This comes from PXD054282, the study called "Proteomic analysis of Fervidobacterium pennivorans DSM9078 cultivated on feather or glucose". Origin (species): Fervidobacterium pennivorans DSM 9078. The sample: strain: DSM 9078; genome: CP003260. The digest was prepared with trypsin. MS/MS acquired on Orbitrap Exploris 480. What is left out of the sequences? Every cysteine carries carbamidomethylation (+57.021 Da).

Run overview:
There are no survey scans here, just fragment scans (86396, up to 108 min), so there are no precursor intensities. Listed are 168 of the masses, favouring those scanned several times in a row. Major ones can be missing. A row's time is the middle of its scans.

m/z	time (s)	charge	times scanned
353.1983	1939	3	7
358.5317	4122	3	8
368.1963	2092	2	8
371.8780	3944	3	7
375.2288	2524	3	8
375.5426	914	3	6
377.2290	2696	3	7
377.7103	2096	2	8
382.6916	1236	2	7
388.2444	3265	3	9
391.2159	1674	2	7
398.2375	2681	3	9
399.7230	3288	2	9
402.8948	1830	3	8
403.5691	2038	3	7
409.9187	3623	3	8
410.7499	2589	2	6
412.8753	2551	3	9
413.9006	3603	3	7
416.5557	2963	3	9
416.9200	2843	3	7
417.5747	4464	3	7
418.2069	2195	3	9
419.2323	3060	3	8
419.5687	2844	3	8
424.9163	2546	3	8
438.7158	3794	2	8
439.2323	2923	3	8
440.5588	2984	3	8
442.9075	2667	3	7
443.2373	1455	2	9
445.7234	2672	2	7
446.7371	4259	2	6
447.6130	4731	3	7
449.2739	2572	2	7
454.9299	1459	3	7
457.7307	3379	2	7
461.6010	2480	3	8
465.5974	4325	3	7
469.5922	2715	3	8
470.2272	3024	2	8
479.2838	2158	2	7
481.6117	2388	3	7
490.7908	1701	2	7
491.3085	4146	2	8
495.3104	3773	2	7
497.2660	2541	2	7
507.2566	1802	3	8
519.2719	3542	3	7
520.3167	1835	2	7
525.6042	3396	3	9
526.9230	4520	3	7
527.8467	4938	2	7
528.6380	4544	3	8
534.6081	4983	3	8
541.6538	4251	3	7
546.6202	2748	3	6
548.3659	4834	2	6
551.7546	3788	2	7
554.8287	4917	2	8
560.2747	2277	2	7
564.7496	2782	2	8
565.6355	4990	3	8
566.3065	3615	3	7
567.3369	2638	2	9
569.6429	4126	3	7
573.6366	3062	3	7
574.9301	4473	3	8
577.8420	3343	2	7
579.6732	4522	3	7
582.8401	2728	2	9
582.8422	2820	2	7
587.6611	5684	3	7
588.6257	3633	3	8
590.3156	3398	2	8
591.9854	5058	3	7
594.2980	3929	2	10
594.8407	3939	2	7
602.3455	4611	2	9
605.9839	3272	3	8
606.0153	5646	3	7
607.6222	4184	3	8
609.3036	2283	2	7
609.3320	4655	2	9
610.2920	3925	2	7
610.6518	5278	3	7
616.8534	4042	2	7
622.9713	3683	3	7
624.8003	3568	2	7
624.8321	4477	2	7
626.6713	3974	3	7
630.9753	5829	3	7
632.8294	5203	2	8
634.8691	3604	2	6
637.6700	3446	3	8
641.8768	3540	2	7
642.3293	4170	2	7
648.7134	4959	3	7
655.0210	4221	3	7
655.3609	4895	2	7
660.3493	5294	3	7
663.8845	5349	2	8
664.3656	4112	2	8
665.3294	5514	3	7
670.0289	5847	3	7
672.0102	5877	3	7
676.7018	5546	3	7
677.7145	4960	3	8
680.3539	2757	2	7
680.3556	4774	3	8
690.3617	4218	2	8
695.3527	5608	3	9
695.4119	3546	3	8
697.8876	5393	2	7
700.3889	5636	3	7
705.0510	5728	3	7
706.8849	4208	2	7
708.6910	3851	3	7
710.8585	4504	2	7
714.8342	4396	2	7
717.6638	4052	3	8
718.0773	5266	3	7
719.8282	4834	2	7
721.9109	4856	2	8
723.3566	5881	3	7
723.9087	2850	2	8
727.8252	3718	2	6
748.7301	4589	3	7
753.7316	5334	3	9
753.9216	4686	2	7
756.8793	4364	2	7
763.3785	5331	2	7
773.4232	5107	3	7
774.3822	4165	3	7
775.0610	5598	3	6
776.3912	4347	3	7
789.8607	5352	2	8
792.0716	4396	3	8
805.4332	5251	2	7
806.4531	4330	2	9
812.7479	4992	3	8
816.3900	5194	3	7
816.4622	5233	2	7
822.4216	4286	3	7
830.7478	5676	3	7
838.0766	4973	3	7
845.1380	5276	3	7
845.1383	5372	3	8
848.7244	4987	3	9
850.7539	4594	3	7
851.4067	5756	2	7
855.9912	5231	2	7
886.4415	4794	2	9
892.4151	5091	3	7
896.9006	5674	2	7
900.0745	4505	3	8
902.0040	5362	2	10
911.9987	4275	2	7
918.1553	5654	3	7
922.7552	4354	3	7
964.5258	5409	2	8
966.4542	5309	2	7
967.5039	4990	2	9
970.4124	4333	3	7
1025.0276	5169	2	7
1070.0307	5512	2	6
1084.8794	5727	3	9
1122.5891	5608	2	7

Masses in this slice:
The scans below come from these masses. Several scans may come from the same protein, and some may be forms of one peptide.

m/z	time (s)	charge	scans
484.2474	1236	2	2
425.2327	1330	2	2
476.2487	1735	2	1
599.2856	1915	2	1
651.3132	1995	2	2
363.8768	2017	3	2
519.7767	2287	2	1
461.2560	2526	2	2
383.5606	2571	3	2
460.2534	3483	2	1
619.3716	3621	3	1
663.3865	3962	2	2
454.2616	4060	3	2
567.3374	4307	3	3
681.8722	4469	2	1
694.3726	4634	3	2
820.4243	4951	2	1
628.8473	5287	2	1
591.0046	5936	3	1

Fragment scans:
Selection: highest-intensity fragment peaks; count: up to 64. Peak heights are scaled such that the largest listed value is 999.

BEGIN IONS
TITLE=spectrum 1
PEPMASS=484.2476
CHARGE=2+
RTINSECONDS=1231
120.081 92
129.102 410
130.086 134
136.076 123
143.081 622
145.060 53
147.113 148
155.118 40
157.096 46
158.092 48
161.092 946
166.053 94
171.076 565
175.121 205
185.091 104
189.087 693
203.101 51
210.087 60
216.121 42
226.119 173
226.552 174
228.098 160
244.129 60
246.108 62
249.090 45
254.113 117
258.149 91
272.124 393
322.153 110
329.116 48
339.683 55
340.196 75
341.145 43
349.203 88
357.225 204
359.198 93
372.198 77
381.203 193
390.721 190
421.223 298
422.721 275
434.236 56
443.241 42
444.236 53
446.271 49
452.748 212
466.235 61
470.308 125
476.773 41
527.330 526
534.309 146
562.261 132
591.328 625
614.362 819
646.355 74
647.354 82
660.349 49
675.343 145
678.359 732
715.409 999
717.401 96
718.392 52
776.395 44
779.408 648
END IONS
Peak annotations: 715.409 = y7-CH4SO; 161.092 = a2; 614.362 = y6-CH4SO; 678.359 = y6; 189.087 = b2; 779.408 = y7; 591.328 = y5; 171.076 = b2-H2O; 527.330 = y5-CH4SO; 272.124 = b3-H2O; 421.223 = y3; 175.121 = y1; 357.225 = y3-CH4SO; 381.203 = y7-H2O++; 228.098 = int TSG-H2O; 534.309 = y4; 470.308 = y4-CH4SO; 322.153 = y2; 185.091 = int TT-H2O; 246.108 = int TSG; 339.683 = y6++; 145.060 = int SG; 203.101 = int TT; 660.349 = y6-H2O; 158.092 = y1-NH3
Candidate: STTSGLVM[Oxidation]R
Posterior probability: 99%
Other contenders: n/a

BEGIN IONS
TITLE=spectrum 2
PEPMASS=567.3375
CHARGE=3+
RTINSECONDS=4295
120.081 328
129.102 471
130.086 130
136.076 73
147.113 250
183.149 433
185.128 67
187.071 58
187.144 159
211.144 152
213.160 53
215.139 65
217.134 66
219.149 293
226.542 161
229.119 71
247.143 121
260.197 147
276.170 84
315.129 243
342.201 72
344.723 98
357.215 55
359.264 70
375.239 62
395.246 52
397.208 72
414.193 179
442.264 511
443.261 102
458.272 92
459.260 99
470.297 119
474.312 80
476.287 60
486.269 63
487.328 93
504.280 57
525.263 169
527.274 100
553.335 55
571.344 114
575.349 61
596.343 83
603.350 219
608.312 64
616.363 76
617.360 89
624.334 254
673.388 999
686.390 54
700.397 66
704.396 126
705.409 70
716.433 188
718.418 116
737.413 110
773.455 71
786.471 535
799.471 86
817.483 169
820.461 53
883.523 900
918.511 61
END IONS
Peak annotations: 673.388 = y6; 883.523 = y8; 786.471 = y7; 442.264 = y8++; 129.102 = y1-H2O; 183.149 = int PL-CO; 120.081 = imm. F; 219.149 = a2; 624.334 = int PLGEQV; 147.113 = y1; 315.129 = int GEQ; 603.350 = b5; 716.433 = b6; 525.263 = int PLGEQ; 817.483 = b7; 187.144 = int IT-CO; 211.144 = int PL; 260.197 = y2; 130.086 = y1-NH3; 247.143 = b2; 470.297 = y4-NH3; 487.328 = y4; 799.471 = b7-H2O; 276.170 = int FK; 474.312 = b4; 616.363 = y5; 342.201 = int VEI; 397.208 = int PLGE; 229.119 = int VE; 359.264 = y3; 215.139 = int IT; 375.239 = b3; 187.071 = int GE; 504.280 = int FKVE; 357.215 = int KVE; 213.160 = int VI
Candidate: VFKVEITPLGEQVIK
Posterior probability: 99%
Other contenders: n/a

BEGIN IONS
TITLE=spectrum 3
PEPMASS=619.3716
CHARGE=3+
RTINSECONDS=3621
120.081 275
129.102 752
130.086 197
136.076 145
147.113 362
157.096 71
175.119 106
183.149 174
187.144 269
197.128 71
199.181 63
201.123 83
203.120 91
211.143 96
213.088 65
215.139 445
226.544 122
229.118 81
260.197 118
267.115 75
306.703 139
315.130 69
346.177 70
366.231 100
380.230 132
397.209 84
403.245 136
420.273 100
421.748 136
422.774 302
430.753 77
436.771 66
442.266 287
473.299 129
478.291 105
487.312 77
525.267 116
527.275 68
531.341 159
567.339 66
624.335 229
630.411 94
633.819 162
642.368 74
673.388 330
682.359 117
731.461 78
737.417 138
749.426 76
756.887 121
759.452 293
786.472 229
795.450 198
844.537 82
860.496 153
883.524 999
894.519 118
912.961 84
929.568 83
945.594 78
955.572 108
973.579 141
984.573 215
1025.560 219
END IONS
Compared with scan 2, the neutral mass is about 156.10 Da heavier. Recurring here: scan 2's y1, y2, y6, y7, y8 and y8++. Shifted by that mass: that scan's b2 to 403.245 (b3 here), b3 to 531.341 (b4 here), b4 to 630.411 (b5 here), b5 to 759.452 (b6 here), b7 to 973.579 (b8 here).
Peak annotations: 883.524 = y8; 129.102 = y1-H2O; 215.139 = int IT; 147.113 = y1; 673.388 = y6; 759.452 = b6; 442.266 = y8++; 120.081 = b2-NH3++; 187.144 = int IT-CO; 624.335 = int PLGEQV; 786.472 = y7; 984.573 = y9; 130.086 = y1-NH3; 183.149 = int PL-CO; 531.341 = b4; 973.579 = b8; 306.703 = b5-H2O++; 403.245 = b3; 380.230 = b6++; 260.197 = y2; 525.267 = int PLGEQ; 955.572 = b8-H2O; 478.291 = b8-H2O++; 211.143 = int PL; 630.411 = b5; 397.209 = int PLGE; 201.123 = int VE-CO; 229.118 = int VE; 731.461 = a6; 945.594 = a8; 749.426 = b13++; 197.128 = int IT-H2O; 315.130 = int GEQ; 436.771 = b7++; 567.339 = y15+++
Candidate: RVFKVEITPLGEQVIK
Posterior probability: 99%
Other contenders: n/a

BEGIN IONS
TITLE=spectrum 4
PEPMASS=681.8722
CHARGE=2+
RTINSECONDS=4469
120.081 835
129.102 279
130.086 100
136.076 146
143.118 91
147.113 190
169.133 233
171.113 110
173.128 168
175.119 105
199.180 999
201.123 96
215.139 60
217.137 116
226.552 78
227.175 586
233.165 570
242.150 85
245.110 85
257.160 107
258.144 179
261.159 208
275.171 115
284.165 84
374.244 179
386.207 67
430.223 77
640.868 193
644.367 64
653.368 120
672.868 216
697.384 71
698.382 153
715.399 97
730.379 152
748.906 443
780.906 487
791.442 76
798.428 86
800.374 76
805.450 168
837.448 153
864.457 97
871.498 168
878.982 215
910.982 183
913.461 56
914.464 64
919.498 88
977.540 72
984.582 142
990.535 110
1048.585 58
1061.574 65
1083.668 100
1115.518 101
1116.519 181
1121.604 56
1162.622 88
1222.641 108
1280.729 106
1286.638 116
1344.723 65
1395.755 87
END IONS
Peak annotations: 120.081 = imm. F; 672.868 = p-H2O++; 173.128 = a2; 990.535 = y8; 175.119 = y1; 201.123 = b2; 1162.622 = y10; 919.498 = y7; 791.442 = y6; 1061.574 = y9; 644.367 = y5
Candidate: SITAAQFDLLQR
Posterior probability: 90%
Other contenders: n/a

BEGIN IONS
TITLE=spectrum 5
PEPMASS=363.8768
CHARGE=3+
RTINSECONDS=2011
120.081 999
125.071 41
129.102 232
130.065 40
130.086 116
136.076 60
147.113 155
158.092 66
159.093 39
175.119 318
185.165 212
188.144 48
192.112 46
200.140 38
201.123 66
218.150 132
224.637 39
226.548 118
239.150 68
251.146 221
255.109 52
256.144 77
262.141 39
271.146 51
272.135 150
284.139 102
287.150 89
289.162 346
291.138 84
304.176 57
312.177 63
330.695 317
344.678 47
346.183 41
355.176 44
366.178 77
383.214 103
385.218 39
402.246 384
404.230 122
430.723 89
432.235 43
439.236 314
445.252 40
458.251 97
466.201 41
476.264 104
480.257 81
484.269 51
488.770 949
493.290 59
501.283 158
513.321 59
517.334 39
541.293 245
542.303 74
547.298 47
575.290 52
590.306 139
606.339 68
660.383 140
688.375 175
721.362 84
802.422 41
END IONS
Peak annotations: 120.081 = imm. F; 488.770 = y8++; 402.246 = y3; 289.162 = y2; 175.119 = y1; 439.236 = y7++; 185.165 = a2; 688.375 = b6; 272.135 = y2-NH3; 660.383 = a6; 458.251 = b8++; 430.723 = y7-NH3++; 721.362 = y6; 480.257 = y8-NH3++; 606.339 = y5; 158.092 = y1-NH3; 385.218 = y3-NH3
Candidate: LVRDGFLNR
Posterior probability: 99%
Other contenders: n/a
Likely interfering peptide: FRATNPWAK/3 at m/z 364.20, with 147.113 = y1; 218.150 = y2; 304.176 = b2; 404.230 = y3; 476.264 = b4; 501.283 = y4; 590.306 = b5

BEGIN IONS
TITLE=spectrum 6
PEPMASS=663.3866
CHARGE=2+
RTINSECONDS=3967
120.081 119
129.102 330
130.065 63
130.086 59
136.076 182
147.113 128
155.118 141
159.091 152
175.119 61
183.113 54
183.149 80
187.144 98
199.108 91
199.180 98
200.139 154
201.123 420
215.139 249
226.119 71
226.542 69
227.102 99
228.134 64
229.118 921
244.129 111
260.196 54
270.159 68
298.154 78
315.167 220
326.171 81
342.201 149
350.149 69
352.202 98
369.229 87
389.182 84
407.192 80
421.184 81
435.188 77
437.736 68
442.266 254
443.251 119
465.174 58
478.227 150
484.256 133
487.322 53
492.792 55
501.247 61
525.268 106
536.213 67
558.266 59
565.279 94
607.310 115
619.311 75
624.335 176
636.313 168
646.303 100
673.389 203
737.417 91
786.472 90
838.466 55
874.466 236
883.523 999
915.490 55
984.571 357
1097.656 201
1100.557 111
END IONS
Compared with scan 2, this peptide measures about 374.23 Da lighter. The peaks in common include that scan's y1, y2, y4, y6, y7, y8 and y8++. Shifted by that mass: scan 2's b5 to 229.118 (b2 here), b6 to 342.201 (b3 here), b7 to 443.251 (b4 here).
Peak annotations: 883.523 = y8; 229.118 = b2; 201.123 = a2; 984.571 = y9; 129.102 = y1-H2O; 442.266 = y8++; 215.139 = int IT; 673.389 = y6; 1097.656 = y10; 624.335 = int PLGEQV; 200.139 = int QV-CO; 342.201 = b3; 147.113 = y1; 443.251 = b4; 525.268 = int PLGEQ; 187.144 = int IT-CO; 199.108 = int TP; 786.472 = y7; 228.134 = int QV; 130.086 = y1-NH3; 492.792 = y9++; 260.196 = y2; 487.322 = y4
Candidate: VEITPLGEQVIK
Posterior probability: 99%
Other contenders: n/a

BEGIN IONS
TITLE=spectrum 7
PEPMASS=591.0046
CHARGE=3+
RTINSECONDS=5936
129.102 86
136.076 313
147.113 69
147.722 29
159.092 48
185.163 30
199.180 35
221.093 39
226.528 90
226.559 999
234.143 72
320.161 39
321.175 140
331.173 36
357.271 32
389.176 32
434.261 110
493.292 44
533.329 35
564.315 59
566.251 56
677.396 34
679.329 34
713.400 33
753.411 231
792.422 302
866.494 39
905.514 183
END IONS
Peak annotations: 136.076 = imm. Y; 792.422 = b7; 753.411 = y7; 905.514 = b8; 321.175 = y3; 434.261 = y4; 129.102 = y1-H2O; 234.143 = y2; 147.113 = y1; 564.315 = b5; 866.494 = y8; 221.093 = int YG; 320.161 = int YGV; 533.329 = y5; 199.180 = a2; 677.396 = b6
Candidate: LIHEALDLLYGVISSK
Posterior probability: 99%
Other contenders: n/a

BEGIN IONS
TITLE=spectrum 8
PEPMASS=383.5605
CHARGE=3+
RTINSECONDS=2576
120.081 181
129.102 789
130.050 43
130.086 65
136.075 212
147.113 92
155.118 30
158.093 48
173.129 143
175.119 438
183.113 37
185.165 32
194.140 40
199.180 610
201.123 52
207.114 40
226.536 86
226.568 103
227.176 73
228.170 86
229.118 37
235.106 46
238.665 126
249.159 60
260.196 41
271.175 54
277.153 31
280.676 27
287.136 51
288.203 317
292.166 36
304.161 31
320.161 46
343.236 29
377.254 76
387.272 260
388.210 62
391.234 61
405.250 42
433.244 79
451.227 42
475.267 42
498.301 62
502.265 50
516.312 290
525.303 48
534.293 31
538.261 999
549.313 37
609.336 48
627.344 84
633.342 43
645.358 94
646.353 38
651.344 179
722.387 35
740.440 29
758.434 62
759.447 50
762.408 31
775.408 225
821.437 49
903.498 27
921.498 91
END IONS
Peak annotations: 175.119 = y1; 288.203 = y2; 516.312 = y4; 387.272 = y3; 136.075 = imm. Y; 645.358 = y5; 921.498 = y7; 228.170 = b2; 627.344 = y5-H2O; 758.434 = y6; 498.301 = y4-H2O; 391.234 = b3; 271.175 = y2-NH3; 525.303 = y8++; 158.093 = y1-NH3; 405.250 = int KYI; 194.140 = y3++; 762.408 = b6; 534.293 = int KYIE; 903.498 = y7-H2O
Candidate: VKYIEEVIR
Posterior probability: 99%
Other contenders: n/a

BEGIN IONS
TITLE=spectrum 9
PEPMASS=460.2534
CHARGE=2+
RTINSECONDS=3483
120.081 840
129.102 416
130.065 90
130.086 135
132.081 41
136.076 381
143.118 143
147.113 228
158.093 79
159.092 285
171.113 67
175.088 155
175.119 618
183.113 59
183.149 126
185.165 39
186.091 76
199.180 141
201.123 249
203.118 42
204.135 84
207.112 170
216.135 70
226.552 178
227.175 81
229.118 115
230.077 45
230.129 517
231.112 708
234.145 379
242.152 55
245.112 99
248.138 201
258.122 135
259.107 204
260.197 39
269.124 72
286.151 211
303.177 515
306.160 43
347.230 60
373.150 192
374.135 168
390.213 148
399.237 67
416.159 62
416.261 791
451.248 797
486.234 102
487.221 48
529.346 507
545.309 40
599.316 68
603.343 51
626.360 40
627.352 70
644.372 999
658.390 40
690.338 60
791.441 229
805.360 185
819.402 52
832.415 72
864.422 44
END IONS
Compared with scan 4, the neutral mass is about 443.24 Da lighter. The peaks in common include scan 4's y1, y5 and y6.
Peak annotations: 644.372 = y5; 120.081 = imm. F; 451.248 = p-H2O++; 416.261 = y3; 175.119 = y1; 303.177 = y2; 529.346 = y4; 201.123 = int DL-CO; 791.441 = y6; 286.151 = y2-NH3; 259.107 = b2-NH3; 248.138 = a2; 373.150 = b3-H2O; 374.135 = b3-NH3; 199.180 = int LL-CO; 258.122 = b2-H2O; 229.118 = int DL; 486.234 = b4-H2O; 227.175 = int LL; 158.093 = y1-NH3; 627.352 = y5-NH3; 599.316 = b5-H2O; 399.237 = y3-NH3; 242.152 = int LQ; 487.221 = b4-NH3; 626.360 = y5-H2O
Candidate: QFDLLQR
Posterior probability: 99%
Other contenders: n/a

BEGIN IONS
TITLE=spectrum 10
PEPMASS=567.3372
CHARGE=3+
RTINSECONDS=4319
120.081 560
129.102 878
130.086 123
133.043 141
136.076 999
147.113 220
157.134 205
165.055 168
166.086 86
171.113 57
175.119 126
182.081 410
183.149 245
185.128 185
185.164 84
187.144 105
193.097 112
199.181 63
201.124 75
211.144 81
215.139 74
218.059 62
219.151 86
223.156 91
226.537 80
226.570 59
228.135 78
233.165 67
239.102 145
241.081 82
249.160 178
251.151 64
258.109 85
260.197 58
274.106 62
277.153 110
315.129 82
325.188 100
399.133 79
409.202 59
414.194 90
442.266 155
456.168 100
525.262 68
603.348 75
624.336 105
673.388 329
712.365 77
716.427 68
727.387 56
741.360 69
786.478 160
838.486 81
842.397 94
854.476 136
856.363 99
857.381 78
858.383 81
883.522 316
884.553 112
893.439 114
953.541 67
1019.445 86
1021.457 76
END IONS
Same precursor as scan 2 and at about the same time. Recurring here: that scan's b5, b6, y1, y2, y6, y7, y8 and y8++.
Peak annotations: 129.102 = y1-H2O; 120.081 = imm. F; 673.388 = y6; 883.522 = y8; 147.113 = y1; 786.478 = y7; 442.266 = y8++; 130.086 = y1-NH3; 624.336 = int PLGEQV; 219.151 = a2; 315.129 = int GEQ; 603.348 = b5; 716.427 = b6; 260.197 = y2
Candidate: VFKVEITPLGEQVIK
Posterior probability: 99%
Other contenders: n/a

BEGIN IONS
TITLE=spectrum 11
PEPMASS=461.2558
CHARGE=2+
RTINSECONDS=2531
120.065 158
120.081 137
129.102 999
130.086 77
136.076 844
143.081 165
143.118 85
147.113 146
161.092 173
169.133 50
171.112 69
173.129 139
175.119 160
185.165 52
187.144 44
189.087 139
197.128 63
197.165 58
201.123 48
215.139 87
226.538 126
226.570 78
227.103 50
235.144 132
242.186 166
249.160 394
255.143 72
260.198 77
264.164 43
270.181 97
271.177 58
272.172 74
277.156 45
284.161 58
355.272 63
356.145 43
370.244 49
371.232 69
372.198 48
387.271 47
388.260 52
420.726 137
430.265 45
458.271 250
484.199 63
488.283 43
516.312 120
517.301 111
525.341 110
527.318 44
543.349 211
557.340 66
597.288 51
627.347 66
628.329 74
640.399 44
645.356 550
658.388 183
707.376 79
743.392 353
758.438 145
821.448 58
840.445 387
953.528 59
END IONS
Compared with scan 8, this peptide measures about 227.16 Da lighter. The peaks in common include that scan's y1, y3, y4, y5 and y6.
Peak annotations: 136.076 = imm. Y; 645.356 = y5; 249.160 = a2; 175.119 = y1; 758.438 = y6; 516.312 = y4; 628.329 = y5-NH3; 627.347 = y5-H2O; 271.177 = y2-NH3; 370.244 = y3-NH3; 387.271 = y3; 277.156 = b2
Candidate: YIEEVIR
Posterior probability: 90%
Other contenders: n/a
Likely interfering peptide: STLKLPPEEQLK/3 at m/z 461.60, with 147.113 = y1; 189.087 = b2; 260.198 = y2; 430.265 = b4; 517.301 = y4; 543.349 = b5; 640.399 = b6; 743.392 = y6; 840.445 = y7; 953.528 = y8

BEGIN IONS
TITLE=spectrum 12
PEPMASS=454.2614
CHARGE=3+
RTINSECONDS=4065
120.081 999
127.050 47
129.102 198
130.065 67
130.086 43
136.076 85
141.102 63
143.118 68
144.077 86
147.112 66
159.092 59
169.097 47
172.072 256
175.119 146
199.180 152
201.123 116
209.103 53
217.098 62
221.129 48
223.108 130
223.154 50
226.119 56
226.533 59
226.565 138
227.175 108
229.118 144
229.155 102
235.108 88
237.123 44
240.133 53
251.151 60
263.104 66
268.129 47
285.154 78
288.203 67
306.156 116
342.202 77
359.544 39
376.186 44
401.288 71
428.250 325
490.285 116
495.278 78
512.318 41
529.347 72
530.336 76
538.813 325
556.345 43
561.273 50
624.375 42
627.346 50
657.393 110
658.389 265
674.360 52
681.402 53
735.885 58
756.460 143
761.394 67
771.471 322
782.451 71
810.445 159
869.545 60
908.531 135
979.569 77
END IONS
Peak annotations: 538.813 = y9++; 771.471 = y6; 658.389 = y5; 172.072 = b2; 175.119 = y1; 908.531 = y7; 490.285 = y8++; 306.156 = int PAH; 144.077 = a2; 285.154 = b3; 979.569 = y8; 529.347 = y4; 401.288 = y3; 288.203 = y2; 268.129 = b3-NH3; 512.318 = y4-NH3; 359.544 = y9+++
Candidate: NGLPAHLEQLLR
Posterior probability: 50%
Other contenders: NGLPAHLEQLIR (confidence 50%)
The sequence fits with Ile and with Leu.
Likely interfering peptide: FDLLIVTKPPSK/3 at m/z 453.27, with 147.112 = y1; 263.104 = b2; 376.186 = b3; 428.250 = y4; 556.345 = y5; 657.393 = y6; 756.460 = y7; 869.545 = y8

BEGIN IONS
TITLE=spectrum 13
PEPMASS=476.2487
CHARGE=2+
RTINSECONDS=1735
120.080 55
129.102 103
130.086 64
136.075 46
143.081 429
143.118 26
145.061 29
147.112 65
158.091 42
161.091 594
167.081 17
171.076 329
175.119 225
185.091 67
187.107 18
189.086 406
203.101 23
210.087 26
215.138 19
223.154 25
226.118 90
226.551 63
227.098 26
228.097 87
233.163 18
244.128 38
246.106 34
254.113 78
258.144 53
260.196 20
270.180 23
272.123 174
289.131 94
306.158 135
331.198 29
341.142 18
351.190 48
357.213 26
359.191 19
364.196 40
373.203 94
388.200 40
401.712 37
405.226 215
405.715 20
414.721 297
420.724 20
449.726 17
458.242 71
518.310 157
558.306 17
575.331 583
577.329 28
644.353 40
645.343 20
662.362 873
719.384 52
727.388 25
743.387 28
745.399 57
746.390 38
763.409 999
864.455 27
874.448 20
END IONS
Relative to scan 1, this peptide measures about 16.00 Da lighter. The peaks in common include scan 1's b2 and y1. Moved by the same mass: scan 1's y2 to 306.158, y3 to 405.226, y4 to 518.310, y5 to 575.331, y6 to 662.362.
Peak annotations: 763.409 = y7; 662.362 = y6; 161.091 = a2; 575.331 = y5; 189.086 = b2; 171.076 = b2-H2O; 175.119 = y1; 405.226 = y3; 272.123 = b3-H2O; 518.310 = y4; 306.158 = y2; 289.131 = y2-NH3; 373.203 = y7-H2O++; 228.097 = int TSG-H2O; 185.091 = int TT-H2O; 745.399 = y7-H2O; 258.144 = int SGL; 158.091 = y1-NH3; 644.353 = y6-H2O; 388.200 = y3-NH3; 746.390 = y7-NH3; 246.106 = int TSG; 145.061 = int SG; 864.455 = y8; 357.213 = int SGLV; 270.180 = int GLV; 203.101 = int TT; 359.191 = int TSGL; 558.306 = y5-NH3
Candidate: STTSGLVMR
Posterior probability: 99%
Other contenders: n/a

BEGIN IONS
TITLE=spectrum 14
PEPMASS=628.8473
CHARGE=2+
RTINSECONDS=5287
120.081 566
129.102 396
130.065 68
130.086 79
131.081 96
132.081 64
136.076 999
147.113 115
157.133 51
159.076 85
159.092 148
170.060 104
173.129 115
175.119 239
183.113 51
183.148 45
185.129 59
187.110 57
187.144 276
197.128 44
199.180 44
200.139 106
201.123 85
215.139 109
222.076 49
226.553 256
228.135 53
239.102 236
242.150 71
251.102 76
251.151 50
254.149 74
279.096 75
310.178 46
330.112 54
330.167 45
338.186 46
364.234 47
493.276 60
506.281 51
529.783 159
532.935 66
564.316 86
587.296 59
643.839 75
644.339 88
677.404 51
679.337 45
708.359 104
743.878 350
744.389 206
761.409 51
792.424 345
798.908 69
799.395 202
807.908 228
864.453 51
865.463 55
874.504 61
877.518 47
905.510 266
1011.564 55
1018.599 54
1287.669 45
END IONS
Relative to scan 7, the neutral mass is about 514.31 Da lighter. Shared peaks include scan 7's b5, b6, b7 and b8. Shifted by that mass: that scan's y7 to 239.102 (y2 here).
Peak annotations: 136.076 = imm. Y; 792.424 = b7; 905.510 = b8; 239.102 = y2; 564.316 = b5; 493.276 = b4; 1018.599 = b9; 677.404 = b6; 877.518 = a8; 364.234 = b3; 199.180 = a2
Candidate: LIHEALDLLYG
Posterior probability: 99%
Other contenders: n/a

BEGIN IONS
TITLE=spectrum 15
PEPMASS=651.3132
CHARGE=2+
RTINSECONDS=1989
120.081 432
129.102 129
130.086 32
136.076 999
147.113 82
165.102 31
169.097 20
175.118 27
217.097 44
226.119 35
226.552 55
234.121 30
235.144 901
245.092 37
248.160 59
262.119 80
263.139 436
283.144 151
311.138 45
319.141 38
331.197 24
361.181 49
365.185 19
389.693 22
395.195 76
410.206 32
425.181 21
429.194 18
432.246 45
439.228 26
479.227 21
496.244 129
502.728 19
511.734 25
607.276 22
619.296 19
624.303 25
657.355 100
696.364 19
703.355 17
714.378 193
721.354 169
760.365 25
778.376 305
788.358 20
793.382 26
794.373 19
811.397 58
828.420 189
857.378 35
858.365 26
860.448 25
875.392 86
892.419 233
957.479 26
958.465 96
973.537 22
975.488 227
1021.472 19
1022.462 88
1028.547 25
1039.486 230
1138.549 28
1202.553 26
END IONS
Peak annotations: 136.076 = imm. Y; 235.144 = a2; 263.139 = b2; 120.081 = imm. F; 778.376 = y7; 892.419 = y8; 1039.486 = y9; 975.488 = y9-CH4SO; 714.378 = y7-CH4SO; 828.420 = y8-CH4SO; 721.354 = y6; 283.144 = int YF-CO; 496.244 = y4; 129.102 = y1-H2O; 657.355 = y6-CH4SO; 1022.462 = y9-NH3; 875.392 = y8-NH3; 147.113 = y1; 262.119 = int FN; 395.195 = y3; 248.160 = y2; 361.181 = y6++; 311.138 = int YF; 432.246 = y4-CH4SO; 319.141 = int FNG; 226.119 = int PQ; 130.086 = y1-NH3; 410.206 = b3; 1138.549 = y10-CH4SO; 1202.553 = y10; 624.303 = y5; 760.365 = y7-H2O; 511.734 = y9-NH3++; 331.197 = y3-CH4SO; 389.693 = y7++; 607.276 = y5-NH3; 425.181 = int YFN; 1021.472 = y9-H2O
Candidate: VYFNGPQTM[Oxidation]TK
Posterior probability: 99%
Other contenders: n/a

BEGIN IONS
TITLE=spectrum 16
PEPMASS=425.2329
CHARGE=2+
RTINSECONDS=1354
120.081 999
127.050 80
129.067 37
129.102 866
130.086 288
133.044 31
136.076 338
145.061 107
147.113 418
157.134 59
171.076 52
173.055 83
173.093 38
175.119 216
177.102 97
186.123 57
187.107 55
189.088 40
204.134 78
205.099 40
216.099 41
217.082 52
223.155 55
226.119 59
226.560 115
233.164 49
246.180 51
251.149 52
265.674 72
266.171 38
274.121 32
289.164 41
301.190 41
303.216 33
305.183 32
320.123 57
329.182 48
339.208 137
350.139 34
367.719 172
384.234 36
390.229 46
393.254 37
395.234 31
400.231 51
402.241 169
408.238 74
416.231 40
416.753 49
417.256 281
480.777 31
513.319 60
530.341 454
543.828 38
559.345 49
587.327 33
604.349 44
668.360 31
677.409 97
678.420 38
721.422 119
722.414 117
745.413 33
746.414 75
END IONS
Peak annotations: 120.081 = imm. F; 129.102 = y1-H2O; 530.341 = y4; 147.113 = y1; 130.086 = y1-NH3; 417.256 = y3; 367.719 = y6++; 339.208 = y5++; 145.061 = a2; 677.409 = y5; 177.102 = int GF-CO; 173.055 = b2; 265.674 = y4++; 513.319 = y4-NH3; 320.123 = b3; 400.231 = y3-NH3; 416.231 = p-H2O++; 205.099 = int GF; 384.234 = int LNR; 303.216 = y2
Candidate: DGFLNRK
Posterior probability: 99%
Other contenders: n/a

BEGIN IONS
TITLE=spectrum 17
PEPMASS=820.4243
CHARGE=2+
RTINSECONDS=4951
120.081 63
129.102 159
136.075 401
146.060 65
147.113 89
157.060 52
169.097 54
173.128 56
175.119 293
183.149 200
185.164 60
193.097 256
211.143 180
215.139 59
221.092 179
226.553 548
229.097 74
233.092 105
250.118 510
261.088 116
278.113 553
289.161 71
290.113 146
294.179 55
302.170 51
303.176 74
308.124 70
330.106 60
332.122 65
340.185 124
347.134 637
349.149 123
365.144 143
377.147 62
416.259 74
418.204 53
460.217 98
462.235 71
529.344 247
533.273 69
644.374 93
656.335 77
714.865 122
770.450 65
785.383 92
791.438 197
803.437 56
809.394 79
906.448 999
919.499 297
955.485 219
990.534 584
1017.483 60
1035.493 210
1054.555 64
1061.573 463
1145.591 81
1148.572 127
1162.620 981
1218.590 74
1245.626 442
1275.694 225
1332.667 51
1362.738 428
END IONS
Relative to scan 4, this peptide measures about 277.10 Da heavier. Shared peaks include that scan's y1, y5, y6, y7, y8, y9 and y10.
Peak annotations: 1162.620 = y10; 347.134 = b3-H2O; 990.534 = y8; 278.113 = b2; 250.118 = a2; 1061.573 = y9; 1362.738 = y12; 136.075 = imm. Y; 919.499 = y7; 175.119 = y1; 529.344 = y4; 1275.694 = y11; 791.438 = y6; 365.144 = b3; 261.088 = b2-NH3; 460.217 = b4-H2O; 644.374 = y5; 1145.591 = y10-NH3; 416.259 = y3; 303.176 = y2; 120.081 = imm. F; 215.139 = int IT; 302.170 = int SIT
Candidate: NYSITAAQFDLLQR
Posterior probability: 99%
Other contenders: n/a
Likely interfering peptide: GYSSPLEPMLFENR/2 at m/z 820.39, with 221.092 = b2; 289.161 = y2; 308.124 = b3; 418.204 = y3; 809.394 = y6; 906.448 = y7; 1035.493 = y8; 1148.572 = y9; 1245.626 = y10; 1332.667 = y11

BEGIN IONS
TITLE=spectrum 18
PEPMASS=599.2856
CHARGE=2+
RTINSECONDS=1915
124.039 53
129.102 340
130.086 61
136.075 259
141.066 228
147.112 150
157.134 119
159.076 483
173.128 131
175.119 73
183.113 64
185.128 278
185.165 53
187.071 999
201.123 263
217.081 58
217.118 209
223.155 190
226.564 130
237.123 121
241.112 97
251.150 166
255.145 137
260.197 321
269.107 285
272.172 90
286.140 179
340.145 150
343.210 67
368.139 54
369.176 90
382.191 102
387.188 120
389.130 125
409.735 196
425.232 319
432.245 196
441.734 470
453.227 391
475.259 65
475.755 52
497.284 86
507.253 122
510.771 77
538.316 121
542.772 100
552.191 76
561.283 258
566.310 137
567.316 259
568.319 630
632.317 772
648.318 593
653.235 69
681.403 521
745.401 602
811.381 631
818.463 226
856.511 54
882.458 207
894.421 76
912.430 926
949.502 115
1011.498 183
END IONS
Peak annotations: 187.071 = b2; 912.430 = y8; 811.381 = y7; 648.318 = y6; 159.076 = a2; 129.102 = y1-H2O; 260.197 = y2; 136.075 = imm. Y; 561.283 = y5; 432.245 = y4; 1011.498 = y9; 286.140 = b3; 147.112 = y1; 389.130 = int SEGD; 387.188 = b4; 369.176 = b4-H2O; 894.421 = y8-H2O; 130.086 = y1-NH3
Candidate: GEVTYSEGDLK
Posterior probability: 99%
Other contenders: n/a

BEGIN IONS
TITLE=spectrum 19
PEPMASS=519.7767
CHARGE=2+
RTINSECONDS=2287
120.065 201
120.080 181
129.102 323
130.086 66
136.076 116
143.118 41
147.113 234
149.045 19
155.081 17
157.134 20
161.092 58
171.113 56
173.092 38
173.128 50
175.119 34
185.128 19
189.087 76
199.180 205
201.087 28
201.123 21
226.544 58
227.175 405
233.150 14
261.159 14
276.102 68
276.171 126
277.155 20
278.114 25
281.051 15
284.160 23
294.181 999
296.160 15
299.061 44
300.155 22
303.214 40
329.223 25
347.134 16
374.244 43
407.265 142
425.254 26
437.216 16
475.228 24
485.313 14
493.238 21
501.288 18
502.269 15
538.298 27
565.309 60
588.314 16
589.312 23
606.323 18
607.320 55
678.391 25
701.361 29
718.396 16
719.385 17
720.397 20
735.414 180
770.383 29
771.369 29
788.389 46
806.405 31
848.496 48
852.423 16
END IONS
Peak annotations: 120.065 = y1; 136.076 = imm. Y; 788.389 = b7-H2O; 173.092 = a2; 806.405 = b7; 701.361 = b6-H2O; 201.087 = b2; 538.298 = b5-H2O; 296.160 = b3-H2O; 233.150 = y2
Candidate: EALKNYSIT
Posterior probability: 70%
Other contenders: n/a

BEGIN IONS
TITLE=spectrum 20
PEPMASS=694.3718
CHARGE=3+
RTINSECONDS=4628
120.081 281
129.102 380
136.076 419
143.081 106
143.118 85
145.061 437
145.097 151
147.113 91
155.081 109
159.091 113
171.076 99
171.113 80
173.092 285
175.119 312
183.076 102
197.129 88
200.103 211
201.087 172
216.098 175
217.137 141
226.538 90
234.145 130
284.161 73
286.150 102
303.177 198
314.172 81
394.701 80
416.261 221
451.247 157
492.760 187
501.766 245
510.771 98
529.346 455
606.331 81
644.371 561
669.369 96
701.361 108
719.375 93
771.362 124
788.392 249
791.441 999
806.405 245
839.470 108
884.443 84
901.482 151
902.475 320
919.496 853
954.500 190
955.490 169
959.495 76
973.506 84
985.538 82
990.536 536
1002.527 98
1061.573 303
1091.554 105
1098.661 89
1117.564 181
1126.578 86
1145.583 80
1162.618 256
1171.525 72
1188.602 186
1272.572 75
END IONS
Compared with scan 17, the neutral mass is about 441.26 Da heavier. Recurring here: that scan's y1, y2, y3, y4, y5, y6, y8 and y9. Moved by the same mass: scan 17's b2 to 719.375 (b6 here), b3 to 806.405 (b7 here).
Peak annotations: 791.441 = y6; 919.496 = b8; 644.371 = y5; 990.536 = y8; 529.346 = y4; 136.076 = imm. Y; 175.119 = y1; 1061.573 = y9; 173.092 = a2; 120.081 = imm. F; 1162.618 = b11; 788.392 = b7-H2O; 501.766 = b9-H2O++; 806.405 = b7; 416.261 = y3; 200.103 = int AQ; 303.177 = y2; 201.087 = b2; 451.247 = b8-H2O++; 901.482 = b8-H2O; 701.361 = b6-H2O; 143.081 = int AA; 183.076 = b2-H2O; 286.150 = y2-NH3; 510.771 = b9++; 1002.527 = b9-H2O; 719.375 = b6; 973.506 = y8-NH3; 314.172 = b3; 1145.583 = b11-NH3; 394.701 = b7-H2O++
Candidate: EALKNYSITAAQFDLLQR
Posterior probability: 99%
Other contenders: n/a

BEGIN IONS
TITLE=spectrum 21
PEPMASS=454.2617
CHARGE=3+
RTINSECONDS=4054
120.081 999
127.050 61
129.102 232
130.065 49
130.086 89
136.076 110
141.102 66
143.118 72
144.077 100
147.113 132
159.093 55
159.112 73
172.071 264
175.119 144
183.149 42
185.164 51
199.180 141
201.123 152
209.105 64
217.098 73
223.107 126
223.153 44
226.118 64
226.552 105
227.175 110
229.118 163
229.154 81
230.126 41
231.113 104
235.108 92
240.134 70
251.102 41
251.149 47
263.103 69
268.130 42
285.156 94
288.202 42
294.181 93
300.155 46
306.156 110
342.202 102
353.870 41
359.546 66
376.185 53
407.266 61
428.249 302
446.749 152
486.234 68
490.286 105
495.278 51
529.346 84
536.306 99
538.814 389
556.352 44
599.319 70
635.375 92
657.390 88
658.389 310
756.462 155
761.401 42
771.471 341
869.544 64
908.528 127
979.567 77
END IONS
Peak annotations: 538.814 = y9++; 771.471 = y6; 658.389 = y5; 172.071 = b2; 175.119 = y1; 908.528 = y7; 306.156 = int PAH; 490.286 = y8++; 144.077 = a2; 285.156 = b3; 529.346 = y4; 979.567 = y8; 359.546 = y9+++; 288.202 = y2; 268.130 = b3-NH3
Candidate: NGLPAHLEQLLR
Posterior probability: 50%
Other contenders: NGLPAHLEQLIR (confidence 50%)
The sequence fits with Ile and with Leu.
Likely interfering peptide: FDLLIVTKPPSK/3 at m/z 453.27, with 147.113 = y1; 263.103 = b2; 376.185 = b3; 428.249 = y4; 657.390 = y6; 756.462 = y7; 869.544 = y8

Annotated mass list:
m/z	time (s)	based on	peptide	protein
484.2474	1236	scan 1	STTSGLVM[Oxidation]R	Transcriptional regulator (H9UBK5)
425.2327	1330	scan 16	DGFLNRK	Transcriptional regulator (H9UBK5)
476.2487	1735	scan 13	STTSGLVMR	Transcriptional regulator (H9UBK5)
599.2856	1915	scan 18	GEVTYSEGDLK	Transcriptional regulator (H9UBK5)
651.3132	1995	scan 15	VYFNGPQTM[Oxidation]TK	Transcriptional regulator (H9UBK5)
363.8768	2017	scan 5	LVRDGFLNR	Transcriptional regulator (H9UBK5)
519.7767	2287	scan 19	EALKNYSIT (uncertain)	Transcriptional regulator (H9UBK5), if the peptide is right
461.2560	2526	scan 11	YIEEVIR	Transcriptional regulator (H9UBK5)
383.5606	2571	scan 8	VKYIEEVIR	Transcriptional regulator (H9UBK5)
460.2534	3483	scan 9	QFDLLQR	Transcriptional regulator (H9UBK5)
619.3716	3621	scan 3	RVFKVEITPLGEQVIK	Transcriptional regulator (H9UBK5)
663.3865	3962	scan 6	VEITPLGEQVIK	Transcriptional regulator (H9UBK5)
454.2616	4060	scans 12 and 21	NGLPAHLEQLLR (I or L uncertain)	Transcriptional regulator (H9UBK5)
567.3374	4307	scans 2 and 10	VFKVEITPLGEQVIK	Transcriptional regulator (H9UBK5)
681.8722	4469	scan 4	SITAAQFDLLQR	Transcriptional regulator (H9UBK5)
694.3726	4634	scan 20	EALKNYSITAAQFDLLQR	Transcriptional regulator (H9UBK5)
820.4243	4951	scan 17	NYSITAAQFDLLQR	Transcriptional regulator (H9UBK5)
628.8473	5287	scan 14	LIHEALDLLYG	Transcriptional regulator (H9UBK5)
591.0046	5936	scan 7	LIHEALDLLYGVISSK	Transcriptional regulator (H9UBK5)

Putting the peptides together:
- Scans 1, 2, 3, 4, 5, 6, 7, 8, 9, 10, 11, 12, 13, 14, 15, 16, 17, 18, 20 and 21: 17 peptides of Transcriptional regulator (Ferpe_0781, H9UBK5). These scans cover residues 3-25, 37-65, 75-93, 100-115, 122-130 and 139-154 of its 154 residues. Scan 19 may belong here too.